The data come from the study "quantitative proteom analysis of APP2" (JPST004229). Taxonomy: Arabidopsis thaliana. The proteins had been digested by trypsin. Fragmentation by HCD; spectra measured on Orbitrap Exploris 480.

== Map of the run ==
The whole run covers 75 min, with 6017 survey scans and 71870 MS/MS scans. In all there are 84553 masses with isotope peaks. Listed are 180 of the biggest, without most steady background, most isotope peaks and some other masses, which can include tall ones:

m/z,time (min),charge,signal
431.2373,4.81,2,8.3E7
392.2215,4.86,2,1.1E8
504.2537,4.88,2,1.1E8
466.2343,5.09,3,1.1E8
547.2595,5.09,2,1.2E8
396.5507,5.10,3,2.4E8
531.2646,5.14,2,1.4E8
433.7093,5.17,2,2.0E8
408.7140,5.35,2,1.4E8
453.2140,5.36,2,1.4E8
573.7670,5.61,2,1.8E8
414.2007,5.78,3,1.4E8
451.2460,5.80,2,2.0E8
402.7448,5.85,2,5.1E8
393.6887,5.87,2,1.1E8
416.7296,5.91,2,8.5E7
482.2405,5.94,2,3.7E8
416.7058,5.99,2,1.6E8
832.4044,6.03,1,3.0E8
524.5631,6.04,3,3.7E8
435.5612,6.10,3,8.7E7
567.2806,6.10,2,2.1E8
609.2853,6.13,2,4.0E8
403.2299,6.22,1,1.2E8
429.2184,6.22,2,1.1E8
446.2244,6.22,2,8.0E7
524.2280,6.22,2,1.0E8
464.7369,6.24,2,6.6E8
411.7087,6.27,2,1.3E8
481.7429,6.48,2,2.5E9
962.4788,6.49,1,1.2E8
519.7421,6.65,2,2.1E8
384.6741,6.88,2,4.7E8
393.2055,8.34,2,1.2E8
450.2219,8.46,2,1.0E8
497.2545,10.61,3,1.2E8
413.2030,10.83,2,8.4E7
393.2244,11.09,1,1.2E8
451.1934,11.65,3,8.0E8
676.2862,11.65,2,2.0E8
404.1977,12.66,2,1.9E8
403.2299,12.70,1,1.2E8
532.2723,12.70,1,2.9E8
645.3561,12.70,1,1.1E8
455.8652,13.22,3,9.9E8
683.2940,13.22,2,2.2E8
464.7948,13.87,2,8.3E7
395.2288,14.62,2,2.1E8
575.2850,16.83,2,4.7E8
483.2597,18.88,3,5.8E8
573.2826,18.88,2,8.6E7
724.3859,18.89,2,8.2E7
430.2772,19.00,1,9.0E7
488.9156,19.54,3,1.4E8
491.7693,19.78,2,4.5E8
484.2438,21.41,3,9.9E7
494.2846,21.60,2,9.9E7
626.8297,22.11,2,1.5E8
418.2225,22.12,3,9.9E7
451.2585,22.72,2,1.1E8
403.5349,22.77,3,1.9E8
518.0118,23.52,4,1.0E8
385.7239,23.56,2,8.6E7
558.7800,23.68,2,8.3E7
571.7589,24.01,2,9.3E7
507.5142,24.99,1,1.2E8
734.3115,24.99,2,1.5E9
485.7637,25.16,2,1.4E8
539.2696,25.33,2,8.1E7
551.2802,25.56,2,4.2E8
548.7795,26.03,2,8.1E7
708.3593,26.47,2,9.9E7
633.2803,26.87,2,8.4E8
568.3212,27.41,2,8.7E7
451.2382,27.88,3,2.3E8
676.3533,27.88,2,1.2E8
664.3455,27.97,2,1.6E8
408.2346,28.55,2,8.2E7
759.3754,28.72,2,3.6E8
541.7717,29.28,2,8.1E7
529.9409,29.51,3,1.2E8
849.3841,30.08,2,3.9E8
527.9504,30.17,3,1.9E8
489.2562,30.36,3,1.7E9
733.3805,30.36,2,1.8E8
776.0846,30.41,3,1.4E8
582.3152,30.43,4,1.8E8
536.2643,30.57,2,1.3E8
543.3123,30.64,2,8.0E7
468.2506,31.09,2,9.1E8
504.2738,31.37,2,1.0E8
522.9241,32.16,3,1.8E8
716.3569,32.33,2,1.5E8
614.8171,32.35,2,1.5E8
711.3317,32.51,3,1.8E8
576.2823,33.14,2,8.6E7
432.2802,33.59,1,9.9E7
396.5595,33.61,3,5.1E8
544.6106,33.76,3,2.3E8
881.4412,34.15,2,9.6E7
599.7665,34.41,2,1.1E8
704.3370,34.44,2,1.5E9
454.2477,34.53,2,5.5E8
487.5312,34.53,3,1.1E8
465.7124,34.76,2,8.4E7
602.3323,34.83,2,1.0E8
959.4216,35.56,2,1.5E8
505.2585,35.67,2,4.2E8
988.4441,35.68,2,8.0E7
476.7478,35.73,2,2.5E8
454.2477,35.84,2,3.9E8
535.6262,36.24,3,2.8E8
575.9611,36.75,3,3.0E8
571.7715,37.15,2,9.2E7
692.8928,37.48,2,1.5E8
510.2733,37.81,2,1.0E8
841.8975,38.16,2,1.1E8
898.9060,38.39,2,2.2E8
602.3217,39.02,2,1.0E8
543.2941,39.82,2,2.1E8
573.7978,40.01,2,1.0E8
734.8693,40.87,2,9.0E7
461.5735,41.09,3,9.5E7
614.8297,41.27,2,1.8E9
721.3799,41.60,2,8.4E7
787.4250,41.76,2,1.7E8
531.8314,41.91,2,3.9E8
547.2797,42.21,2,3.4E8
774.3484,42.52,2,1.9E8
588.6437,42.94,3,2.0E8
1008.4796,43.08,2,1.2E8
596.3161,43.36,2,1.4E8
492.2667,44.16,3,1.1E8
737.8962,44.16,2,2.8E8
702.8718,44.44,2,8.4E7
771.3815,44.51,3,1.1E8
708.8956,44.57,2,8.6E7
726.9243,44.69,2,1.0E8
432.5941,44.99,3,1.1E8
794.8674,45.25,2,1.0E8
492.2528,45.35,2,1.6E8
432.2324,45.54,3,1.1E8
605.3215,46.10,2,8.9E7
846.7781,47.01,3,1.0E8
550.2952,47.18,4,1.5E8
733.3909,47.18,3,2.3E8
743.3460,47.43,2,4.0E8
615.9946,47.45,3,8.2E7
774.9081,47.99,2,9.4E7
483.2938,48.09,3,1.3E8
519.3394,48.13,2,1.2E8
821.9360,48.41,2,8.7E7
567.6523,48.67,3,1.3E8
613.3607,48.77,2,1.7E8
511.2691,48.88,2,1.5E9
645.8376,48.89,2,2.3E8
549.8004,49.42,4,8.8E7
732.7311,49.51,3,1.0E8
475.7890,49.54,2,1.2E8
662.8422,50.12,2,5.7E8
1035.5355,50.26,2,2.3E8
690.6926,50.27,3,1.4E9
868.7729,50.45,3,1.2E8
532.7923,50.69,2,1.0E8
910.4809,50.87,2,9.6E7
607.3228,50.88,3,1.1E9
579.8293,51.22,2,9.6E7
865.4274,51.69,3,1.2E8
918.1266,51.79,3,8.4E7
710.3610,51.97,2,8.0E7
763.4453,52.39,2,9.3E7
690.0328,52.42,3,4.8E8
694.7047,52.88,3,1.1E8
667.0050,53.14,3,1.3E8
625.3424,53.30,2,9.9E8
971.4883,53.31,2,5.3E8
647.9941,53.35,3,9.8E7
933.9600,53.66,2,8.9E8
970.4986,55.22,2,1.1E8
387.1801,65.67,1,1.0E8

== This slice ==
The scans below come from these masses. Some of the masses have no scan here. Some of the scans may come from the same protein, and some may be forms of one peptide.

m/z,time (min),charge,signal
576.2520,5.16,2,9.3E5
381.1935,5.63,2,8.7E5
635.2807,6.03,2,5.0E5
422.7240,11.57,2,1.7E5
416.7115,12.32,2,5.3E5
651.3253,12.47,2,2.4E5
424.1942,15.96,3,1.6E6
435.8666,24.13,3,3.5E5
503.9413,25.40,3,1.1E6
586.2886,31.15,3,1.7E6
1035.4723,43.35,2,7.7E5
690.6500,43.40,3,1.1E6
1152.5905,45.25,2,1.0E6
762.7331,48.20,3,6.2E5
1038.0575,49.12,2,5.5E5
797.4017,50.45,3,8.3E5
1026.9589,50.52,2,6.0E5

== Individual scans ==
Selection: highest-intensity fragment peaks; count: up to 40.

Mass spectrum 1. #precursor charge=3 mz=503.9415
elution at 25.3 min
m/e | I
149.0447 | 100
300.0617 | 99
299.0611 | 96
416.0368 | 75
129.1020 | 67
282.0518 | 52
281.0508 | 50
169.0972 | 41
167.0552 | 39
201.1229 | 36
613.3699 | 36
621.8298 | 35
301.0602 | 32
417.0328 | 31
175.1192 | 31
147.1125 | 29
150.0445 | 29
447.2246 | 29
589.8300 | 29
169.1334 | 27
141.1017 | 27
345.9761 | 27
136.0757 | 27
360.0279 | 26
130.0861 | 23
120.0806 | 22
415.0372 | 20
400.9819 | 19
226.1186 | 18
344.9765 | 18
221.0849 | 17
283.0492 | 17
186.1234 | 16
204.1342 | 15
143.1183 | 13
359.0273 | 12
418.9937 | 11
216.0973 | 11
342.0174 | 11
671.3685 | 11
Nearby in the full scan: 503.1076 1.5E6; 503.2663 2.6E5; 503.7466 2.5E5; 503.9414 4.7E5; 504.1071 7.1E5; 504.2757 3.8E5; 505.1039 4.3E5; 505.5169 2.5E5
Candidate sequences: {"APVPQM(ox)KEPEVIR": "70%"}
Ion assignments:
141.1017 → a(2)+
169.0972 → b(2)+
175.1192 → y(1)+
589.8300 → y(10)-CH4SO++
613.3699 → y(5)+
621.8298 → y(10)++
671.3685 → y(11)++

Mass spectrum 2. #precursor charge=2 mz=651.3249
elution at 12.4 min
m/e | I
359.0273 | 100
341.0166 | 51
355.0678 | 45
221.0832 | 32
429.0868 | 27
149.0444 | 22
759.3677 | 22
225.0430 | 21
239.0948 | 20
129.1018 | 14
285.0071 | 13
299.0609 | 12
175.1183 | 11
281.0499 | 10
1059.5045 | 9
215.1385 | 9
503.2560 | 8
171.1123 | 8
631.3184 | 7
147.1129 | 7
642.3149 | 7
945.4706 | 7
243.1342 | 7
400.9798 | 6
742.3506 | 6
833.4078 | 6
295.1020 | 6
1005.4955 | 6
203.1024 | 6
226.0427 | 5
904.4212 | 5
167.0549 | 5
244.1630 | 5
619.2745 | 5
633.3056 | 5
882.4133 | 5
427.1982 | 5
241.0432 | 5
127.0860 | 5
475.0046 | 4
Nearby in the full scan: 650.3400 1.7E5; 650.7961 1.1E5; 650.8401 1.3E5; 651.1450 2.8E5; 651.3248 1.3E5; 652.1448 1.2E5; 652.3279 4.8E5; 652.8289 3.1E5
Candidate sequences: {"LENSVQQGSSPR": "99%"}
Ion assignments:
175.1183 → y(1)+
215.1385 → a(2)+
243.1342 → b(2)+
503.2560 → y(5)+
631.3184 → y(6)+
642.3149 → precursor-H2O++
742.3506 → y(7)-NH3+
759.3677 → y(7)+
945.4706 → y(9)+
1059.5045 → y(10)+

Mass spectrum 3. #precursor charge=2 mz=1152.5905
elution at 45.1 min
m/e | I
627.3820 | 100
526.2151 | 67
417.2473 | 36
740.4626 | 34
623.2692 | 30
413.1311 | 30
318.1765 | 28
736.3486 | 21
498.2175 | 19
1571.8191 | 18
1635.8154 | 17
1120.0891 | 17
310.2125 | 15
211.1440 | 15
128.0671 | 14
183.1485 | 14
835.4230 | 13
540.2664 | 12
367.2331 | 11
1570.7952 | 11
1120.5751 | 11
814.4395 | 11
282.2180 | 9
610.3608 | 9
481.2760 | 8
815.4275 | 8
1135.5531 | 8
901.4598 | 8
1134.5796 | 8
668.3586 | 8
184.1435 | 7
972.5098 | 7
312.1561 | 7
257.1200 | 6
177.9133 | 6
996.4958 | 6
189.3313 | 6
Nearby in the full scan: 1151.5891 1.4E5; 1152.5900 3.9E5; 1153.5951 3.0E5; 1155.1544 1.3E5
Candidate sequences: {"VPDVEKPSFM(ox)AIASPPSLASSR isolated at M+2": "90%"}
Ion assignments:
312.1561 → b(3)+
540.2664 → b(5)+
668.3586 → b(6)+
736.3486 → b(14)-NH3++
814.4395 → y(8)+
835.4230 → b(8)-NH3+
901.4598 → y(9)+
972.5098 → y(10)+

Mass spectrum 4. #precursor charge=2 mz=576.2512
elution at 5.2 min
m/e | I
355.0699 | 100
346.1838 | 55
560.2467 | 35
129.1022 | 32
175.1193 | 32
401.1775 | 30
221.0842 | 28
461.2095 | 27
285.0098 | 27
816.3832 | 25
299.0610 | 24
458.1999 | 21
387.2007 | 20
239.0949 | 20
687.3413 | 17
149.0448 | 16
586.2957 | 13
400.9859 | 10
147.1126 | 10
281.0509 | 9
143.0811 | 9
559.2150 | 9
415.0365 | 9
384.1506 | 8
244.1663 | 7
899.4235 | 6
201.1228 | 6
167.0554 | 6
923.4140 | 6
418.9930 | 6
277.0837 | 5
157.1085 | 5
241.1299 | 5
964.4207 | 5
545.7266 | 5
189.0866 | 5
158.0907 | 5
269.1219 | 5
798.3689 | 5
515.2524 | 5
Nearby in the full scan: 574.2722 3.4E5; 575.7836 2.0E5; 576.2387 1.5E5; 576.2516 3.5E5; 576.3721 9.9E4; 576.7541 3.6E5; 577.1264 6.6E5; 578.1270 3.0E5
Candidate sequences: {"STM(ox)ETAQPDR": "99%"}
Ion assignments:
157.1085 → y(1)-H2O+
158.0907 → y(1)-NH3+
175.1193 → y(1)+
189.0866 → b(2)+
387.2007 → y(3)+
515.2524 → y(4)+
586.2957 → y(5)+
687.3413 → y(6)+
798.3689 → y(7)-H2O+
816.3832 → y(7)+
899.4235 → y(8)-CH4SO+

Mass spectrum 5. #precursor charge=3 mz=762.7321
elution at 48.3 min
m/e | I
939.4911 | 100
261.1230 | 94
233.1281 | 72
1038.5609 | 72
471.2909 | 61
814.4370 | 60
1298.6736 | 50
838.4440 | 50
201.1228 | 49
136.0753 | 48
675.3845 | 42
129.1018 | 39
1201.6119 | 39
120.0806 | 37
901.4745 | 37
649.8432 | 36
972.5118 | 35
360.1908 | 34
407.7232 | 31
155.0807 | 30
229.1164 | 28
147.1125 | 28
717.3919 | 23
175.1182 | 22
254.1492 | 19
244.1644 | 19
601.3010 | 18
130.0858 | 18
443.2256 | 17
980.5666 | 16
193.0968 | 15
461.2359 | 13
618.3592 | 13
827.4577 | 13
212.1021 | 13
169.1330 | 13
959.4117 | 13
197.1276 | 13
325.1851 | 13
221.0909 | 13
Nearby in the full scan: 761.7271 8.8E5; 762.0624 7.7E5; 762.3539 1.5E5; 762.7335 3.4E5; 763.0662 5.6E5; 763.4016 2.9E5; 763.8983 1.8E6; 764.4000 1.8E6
Candidate sequences: {"VPDVEKPSFMAIASPPSLASSR": "90%"}
Ion assignments:
120.0806 → immonium F
169.1330 → a(2)+
175.1182 → y(1)+
197.1276 → b(2)+
407.7232 → y(8)++
601.3010 → b(11)++
717.3919 → y(7)+
814.4370 → y(8)+
901.4745 → y(9)+
972.5118 → y(10)+
1201.6119 → b(11)+

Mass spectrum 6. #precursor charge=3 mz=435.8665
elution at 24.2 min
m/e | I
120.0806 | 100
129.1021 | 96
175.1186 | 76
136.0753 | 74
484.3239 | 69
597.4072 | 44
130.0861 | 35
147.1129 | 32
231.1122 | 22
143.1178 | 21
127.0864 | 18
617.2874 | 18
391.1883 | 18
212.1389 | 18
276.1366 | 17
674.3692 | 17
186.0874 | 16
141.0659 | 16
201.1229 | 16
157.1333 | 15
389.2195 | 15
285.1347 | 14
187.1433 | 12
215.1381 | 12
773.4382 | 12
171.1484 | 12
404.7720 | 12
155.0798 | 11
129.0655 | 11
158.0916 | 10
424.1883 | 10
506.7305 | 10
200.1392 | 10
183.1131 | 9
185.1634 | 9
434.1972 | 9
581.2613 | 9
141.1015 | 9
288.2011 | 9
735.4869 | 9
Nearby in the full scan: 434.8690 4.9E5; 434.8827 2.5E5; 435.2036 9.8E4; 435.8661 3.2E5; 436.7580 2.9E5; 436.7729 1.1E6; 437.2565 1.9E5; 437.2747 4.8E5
Candidate sequences: {"EFFHQPESER": "90%"}
Ion assignments:
120.0806 → immonium F
158.0916 → y(1)-NH3+
175.1186 → y(1)+
391.1883 → y(3)+
424.1883 → b(3)+
506.7305 → y(8)-NH3++
617.2874 → y(5)+

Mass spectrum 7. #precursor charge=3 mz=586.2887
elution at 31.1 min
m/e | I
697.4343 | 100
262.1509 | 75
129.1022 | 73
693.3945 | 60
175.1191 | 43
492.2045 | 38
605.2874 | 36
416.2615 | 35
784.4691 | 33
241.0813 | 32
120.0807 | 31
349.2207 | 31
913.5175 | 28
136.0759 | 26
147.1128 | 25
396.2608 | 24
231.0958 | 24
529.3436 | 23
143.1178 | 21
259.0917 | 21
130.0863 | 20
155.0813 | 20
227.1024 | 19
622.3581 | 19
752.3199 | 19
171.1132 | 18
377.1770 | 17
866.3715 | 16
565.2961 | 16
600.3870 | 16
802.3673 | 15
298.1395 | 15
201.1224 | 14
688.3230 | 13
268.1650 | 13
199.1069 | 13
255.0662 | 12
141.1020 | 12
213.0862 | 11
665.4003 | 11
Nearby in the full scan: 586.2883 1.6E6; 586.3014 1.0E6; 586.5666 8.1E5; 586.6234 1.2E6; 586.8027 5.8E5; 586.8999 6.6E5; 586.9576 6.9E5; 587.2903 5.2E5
Candidate sequences: {"KPGLPEAPTNM(ox)LDDSR": "99%"}
Ion assignments:
175.1191 → y(1)+
262.1509 → y(2)+
268.1650 → internal-PGL
298.1395 → internal-PEA
377.1770 → y(3)+
396.2608 → b(4)+
492.2045 → y(4)+
565.2961 → internal-PGLPEA
605.2874 → y(5)+
622.3581 → b(6)+
665.4003 → a(7)+
688.3230 → y(6)-CH4SO+
693.3945 → b(7)+
752.3199 → y(6)+
802.3673 → y(7)-CH4SO+
866.3715 → y(7)+
Looks chimeric with: EEESPALGAIR, charge 2, m/z 586.30; its peaks: b(2)+ 259.0917, y(4)+ 416.2615, y(5)+ 529.3436, y(6)+ 600.3870, y(7)+ 697.4343, y(8)+ 784.4691

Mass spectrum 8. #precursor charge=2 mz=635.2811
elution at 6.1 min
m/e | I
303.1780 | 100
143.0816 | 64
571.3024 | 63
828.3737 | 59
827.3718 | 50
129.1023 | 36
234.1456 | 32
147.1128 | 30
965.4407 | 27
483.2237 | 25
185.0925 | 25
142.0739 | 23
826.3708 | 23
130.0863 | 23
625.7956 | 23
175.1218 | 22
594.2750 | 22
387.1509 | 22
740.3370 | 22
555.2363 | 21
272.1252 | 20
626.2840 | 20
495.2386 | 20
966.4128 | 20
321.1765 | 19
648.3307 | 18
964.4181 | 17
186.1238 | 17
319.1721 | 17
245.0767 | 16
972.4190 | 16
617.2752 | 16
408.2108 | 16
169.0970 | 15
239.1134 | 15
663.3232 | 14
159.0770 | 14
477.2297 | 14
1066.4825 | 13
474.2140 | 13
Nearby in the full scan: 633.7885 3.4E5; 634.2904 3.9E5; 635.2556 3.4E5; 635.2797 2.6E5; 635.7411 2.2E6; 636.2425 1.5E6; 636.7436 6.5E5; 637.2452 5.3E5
Candidate sequences: {"QAQM(ox)M(ox)TEVSGR": "65%"}
Ion assignments:
175.1218 → y(1)+
319.1721 → y(3)+
626.2840 → precursor-H2O++
648.3307 → y(6)+

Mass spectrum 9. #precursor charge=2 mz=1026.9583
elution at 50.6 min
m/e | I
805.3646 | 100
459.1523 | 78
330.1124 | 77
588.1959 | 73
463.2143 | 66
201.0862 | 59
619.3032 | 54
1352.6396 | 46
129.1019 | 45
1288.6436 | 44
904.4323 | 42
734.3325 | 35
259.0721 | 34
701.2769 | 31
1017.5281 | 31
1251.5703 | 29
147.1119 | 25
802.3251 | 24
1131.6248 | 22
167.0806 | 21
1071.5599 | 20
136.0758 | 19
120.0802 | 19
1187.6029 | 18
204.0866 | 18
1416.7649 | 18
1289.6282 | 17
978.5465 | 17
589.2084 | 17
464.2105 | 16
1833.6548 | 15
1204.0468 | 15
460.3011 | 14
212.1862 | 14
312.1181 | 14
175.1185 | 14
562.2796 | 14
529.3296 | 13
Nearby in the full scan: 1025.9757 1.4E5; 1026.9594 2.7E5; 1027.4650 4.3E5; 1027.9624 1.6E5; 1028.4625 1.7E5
Candidate sequences: {"(pyro)-QM(ox)AEEITSM(ox)LVADGVSNDK": "99%"}
Ion assignments:
129.1019 → y(1)-H2O+
147.1119 → y(1)+
201.0862 → internal-AE
259.0721 → b(2)+
330.1124 → b(3)+
459.1523 → b(4)+
463.2143 → y(4)+
562.2796 → y(5)+
588.1959 → b(5)+
619.3032 → y(6)+
701.2769 → b(6)+
734.3325 → y(7)+
802.3251 → b(7)+
805.3646 → y(8)+
904.4323 → y(9)+
1017.5281 → y(10)+
1251.5703 → y(12)+
1352.6396 → y(13)+

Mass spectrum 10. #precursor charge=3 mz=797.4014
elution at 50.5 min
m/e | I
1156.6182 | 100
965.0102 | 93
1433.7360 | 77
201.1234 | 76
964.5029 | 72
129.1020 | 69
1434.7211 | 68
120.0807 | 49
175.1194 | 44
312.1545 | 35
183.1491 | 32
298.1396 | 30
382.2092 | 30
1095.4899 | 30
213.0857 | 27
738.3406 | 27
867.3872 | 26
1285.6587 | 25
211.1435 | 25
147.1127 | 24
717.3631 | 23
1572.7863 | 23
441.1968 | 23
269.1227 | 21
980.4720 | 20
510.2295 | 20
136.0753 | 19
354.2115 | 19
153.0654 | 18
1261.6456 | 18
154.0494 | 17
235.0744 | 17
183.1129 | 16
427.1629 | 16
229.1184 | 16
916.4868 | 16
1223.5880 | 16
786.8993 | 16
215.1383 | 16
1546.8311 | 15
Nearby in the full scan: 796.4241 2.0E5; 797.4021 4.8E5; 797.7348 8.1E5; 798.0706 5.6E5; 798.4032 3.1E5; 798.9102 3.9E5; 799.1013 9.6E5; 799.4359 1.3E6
Candidate sequences: {"EVSM(ox)PNGLLPLKDIEEVGYDR": "99%"}
Ion assignments:
136.0753 → immonium Y
175.1194 → y(1)+
201.1234 → a(2)+
229.1184 → b(2)+
269.1227 → internal-PNG
298.1396 → b(3)-H2O+
382.2092 → internal-PNGL
510.2295 → y(4)+
717.3631 → y(12)++
738.3406 → y(6)+
867.3872 → y(7)+
964.5029 → y(17)++
965.0102 → y(17)++ isotope
980.4720 → y(8)+
1095.4899 → y(9)+
1223.5880 → y(10)+
1433.7360 → y(12)+
1546.8311 → y(13)+

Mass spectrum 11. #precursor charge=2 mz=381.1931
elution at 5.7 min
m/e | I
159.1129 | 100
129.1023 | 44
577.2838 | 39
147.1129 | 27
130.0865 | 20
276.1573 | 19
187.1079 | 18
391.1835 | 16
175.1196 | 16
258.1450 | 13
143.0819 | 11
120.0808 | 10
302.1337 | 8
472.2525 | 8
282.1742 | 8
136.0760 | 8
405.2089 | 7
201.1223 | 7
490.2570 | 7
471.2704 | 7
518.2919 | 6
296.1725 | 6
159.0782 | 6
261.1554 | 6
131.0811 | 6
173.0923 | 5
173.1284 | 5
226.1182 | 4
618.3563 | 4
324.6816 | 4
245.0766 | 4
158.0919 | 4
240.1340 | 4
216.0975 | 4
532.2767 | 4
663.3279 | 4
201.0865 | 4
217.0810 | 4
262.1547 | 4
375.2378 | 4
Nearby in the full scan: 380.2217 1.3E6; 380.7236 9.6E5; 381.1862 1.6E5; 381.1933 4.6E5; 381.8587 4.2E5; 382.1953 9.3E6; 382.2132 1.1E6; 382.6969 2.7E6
Candidate sequences: {"AAEDISR": "90%"}
Ion assignments:
143.0819 → b(2)+
158.0919 → y(1)-NH3+
175.1196 → y(1)+
262.1547 → y(2)+
375.2378 → y(3)+
472.2525 → y(4)-H2O+
490.2570 → y(4)+

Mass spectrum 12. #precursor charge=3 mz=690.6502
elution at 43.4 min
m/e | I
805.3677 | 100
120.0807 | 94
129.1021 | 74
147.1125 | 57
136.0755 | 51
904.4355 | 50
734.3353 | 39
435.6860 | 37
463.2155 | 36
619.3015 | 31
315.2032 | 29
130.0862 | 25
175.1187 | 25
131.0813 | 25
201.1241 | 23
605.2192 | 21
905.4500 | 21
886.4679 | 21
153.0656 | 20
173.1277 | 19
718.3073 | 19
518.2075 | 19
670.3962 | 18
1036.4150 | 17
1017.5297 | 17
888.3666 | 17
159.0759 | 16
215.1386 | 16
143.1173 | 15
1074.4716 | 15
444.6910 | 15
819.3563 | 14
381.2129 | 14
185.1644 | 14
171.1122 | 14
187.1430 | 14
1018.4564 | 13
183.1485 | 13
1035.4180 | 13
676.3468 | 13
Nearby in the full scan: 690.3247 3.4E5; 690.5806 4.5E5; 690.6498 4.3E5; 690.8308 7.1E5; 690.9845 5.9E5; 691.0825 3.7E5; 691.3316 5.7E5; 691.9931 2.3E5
Compared with scan 9, this peptide measures about 17.03 Da heavier. Shared peaks include scan 9's y(1)+, y(4)+, y(6)+, y(7)+, y(8)+, y(9)+ and y(10)+. Moved by the same mass: scan 9's b(5)+ to 605.2192, b(6)+ to 718.3073, b(7)+ to 819.3563.
Candidate sequences: {"QM(ox)AEEITSM(ox)LVADGVSNDK": "99%"}
Ion assignments:
129.1021 → y(1)-H2O+
130.0862 → y(1)-NH3+
143.1173 → internal-VA-CO
147.1125 → y(1)+
171.1122 → internal-VA
187.1430 → internal-IT-CO
215.1386 → internal-IT
463.2155 → y(4)+
605.2192 → b(5)+
619.3015 → y(6)+
718.3073 → b(6)+
734.3353 → y(7)+
805.3677 → y(8)+
819.3563 → b(7)+
888.3666 → b(8)-H2O+
904.4355 → y(9)+
1017.5297 → y(10)+
1035.4180 → b(9)-H2O+
1036.4150 → b(9)-H2O+ isotope

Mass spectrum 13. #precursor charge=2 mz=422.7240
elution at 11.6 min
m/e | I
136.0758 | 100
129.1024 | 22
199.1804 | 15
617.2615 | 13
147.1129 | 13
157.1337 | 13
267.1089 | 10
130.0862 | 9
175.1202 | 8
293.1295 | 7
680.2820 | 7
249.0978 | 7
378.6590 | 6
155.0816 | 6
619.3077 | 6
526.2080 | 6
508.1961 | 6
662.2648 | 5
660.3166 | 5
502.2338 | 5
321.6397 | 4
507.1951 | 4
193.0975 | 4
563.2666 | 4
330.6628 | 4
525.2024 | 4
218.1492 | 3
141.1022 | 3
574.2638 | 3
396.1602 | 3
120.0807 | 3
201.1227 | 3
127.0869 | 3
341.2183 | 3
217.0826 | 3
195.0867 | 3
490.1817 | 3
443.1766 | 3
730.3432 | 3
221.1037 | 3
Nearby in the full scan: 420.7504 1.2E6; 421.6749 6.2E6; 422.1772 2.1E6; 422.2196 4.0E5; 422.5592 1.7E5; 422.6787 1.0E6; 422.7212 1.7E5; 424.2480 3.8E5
Candidate sequences: {"AIPTEDAK": "98%"}
Ion assignments:
129.1024 → y(1)-H2O+
130.0862 → y(1)-NH3+
147.1129 → y(1)+
157.1337 → a(2)+
201.1227 → y(2)-NH3+
218.1492 → y(2)+
330.6628 → y(6)++
563.2666 → y(5)+
660.3166 → y(6)+

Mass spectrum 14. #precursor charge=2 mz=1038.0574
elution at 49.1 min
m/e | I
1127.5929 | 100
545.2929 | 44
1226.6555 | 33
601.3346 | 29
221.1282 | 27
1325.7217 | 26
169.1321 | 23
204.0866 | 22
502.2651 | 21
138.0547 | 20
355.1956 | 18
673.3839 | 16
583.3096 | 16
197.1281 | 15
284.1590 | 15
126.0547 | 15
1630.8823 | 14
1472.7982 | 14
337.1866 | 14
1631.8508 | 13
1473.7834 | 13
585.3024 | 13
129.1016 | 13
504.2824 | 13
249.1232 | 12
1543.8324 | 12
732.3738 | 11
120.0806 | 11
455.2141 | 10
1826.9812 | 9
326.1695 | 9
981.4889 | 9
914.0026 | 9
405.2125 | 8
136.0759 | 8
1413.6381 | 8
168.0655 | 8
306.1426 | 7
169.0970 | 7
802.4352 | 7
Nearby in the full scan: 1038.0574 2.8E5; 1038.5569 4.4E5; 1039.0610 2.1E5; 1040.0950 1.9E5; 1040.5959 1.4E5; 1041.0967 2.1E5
Candidate sequences: {"TFPVSAFVVPEVEKPATEK": "99%"}
Ion assignments:
120.0806 → immonium F
129.1016 → y(1)-H2O+
169.0970 → internal-PA
169.1321 → internal-PV-CO
197.1281 → internal-PV
221.1282 → a(2)+
249.1232 → b(2)+
284.1590 → internal-PVS
306.1426 → internal-SAF
326.1695 → internal-VPE
337.1866 → internal-EKP-H2O
355.1956 → internal-EKP
405.2125 → internal-VSAF
455.2141 → internal-PEVE
502.2651 → internal-PVSAF
545.2929 → y(5)+
583.3096 → internal-PEVEK
585.3024 → b(6)-H2O+
601.3346 → internal-PVSAFV
673.3839 → y(6)+
732.3738 → b(7)-H2O+
802.4352 → y(7)+
914.0026 → y(17)++
1127.5929 → y(10)+
1226.6555 → y(11)+
1325.7217 → y(12)+
1472.7982 → y(13)+
1543.8324 → y(14)+
1630.8823 → y(15)+
1826.9812 → y(17)+

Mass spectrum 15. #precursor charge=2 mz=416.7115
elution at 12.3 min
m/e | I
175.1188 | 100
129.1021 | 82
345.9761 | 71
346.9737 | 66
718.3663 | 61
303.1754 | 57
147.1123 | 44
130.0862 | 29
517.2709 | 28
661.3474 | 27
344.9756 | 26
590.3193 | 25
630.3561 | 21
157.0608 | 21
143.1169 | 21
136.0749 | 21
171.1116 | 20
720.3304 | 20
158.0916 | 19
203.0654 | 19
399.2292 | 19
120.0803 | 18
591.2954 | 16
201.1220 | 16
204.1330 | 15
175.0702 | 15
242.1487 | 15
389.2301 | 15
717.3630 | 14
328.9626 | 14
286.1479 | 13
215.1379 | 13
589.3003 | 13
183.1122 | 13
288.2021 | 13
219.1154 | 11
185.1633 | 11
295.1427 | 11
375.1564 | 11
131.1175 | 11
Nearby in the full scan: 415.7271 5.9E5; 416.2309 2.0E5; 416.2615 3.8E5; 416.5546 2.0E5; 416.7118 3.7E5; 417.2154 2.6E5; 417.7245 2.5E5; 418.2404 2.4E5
Candidate sequences: {"SDLVDQR": "90%"}
Ion assignments:
158.0916 → y(1)-NH3+
175.0702 → a(2)+
175.1188 → y(1)+
203.0654 → b(2)+
286.1479 → y(2)-NH3+
303.1754 → y(2)+
517.2709 → y(4)+
630.3561 → y(5)+

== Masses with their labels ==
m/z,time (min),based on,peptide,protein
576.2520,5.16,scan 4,STM(ox)ETAQPDR,GGP3
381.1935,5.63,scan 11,AAEDISR,Uncharacterized protein At2g15860 (Q9XIL7)
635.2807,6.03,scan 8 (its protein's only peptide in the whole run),QAQM(ox)M(ox)TEVSGR (uncertain),"VHA-a2, if the peptide is right (rests on one peptide)"
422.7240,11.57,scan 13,AIPTEDAK,RABA4A
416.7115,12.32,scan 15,SDLVDQR,RABA4A
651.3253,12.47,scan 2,LENSVQQGSSPR,Uncharacterized protein At2g15860 (Q9XIL7)
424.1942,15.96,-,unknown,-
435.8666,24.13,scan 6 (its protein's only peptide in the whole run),EFFHQPESER,DLO1 (rests on one peptide)
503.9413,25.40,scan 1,APVPQM(ox)KEPEVIR (uncertain),"FKBP16-1, if the peptide is right"
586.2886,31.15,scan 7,KPGLPEAPTNM(ox)LDDSR,Transmembrane protein (A0A178VDT3)
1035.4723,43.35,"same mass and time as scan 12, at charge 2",QM(ox)AEEITSM(ox)LVADGVSNDK,FNRL
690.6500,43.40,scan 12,QM(ox)AEEITSM(ox)LVADGVSNDK,FNRL
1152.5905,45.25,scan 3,VPDVEKPSFM(ox)AIASPPSLASSR isolated at M+2,FNRL
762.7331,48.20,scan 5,VPDVEKPSFMAIASPPSLASSR,FNRL
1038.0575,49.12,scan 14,TFPVSAFVVPEVEKPATEK,hypothetical protein (A0A178WAJ6)
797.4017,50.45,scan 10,EVSM(ox)PNGLLPLKDIEEVGYDR,hypothetical protein (A0A178WAJ6)
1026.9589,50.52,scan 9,(pyro)-QM(ox)AEEITSM(ox)LVADGVSNDK,FNRL

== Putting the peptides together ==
- Scans 2 and 11: 2 peptides of Uncharacterized protein At2g15860 (Q9XIL7). These scans cover residues 61-67 and 196-207 of its 539 residues.
- Scans 3, 5, 9 and 12: 2 peptides of F9L1.8 protein (FNRL, Q9XI55). These scans cover residues 101-122 and 272-290 of its 295 residues.
- Scans 10 and 14: 2 peptides of hypothetical protein (At1g56580, A0A178WAJ6). These scans cover residues 31-51 and 132-150 of its 166 residues.
- Scans 13 and 15: 2 peptides of Ras-related protein RABA4a (RABA4A, Q9FJN8). These scans cover residues 132-146 of its 226 residues.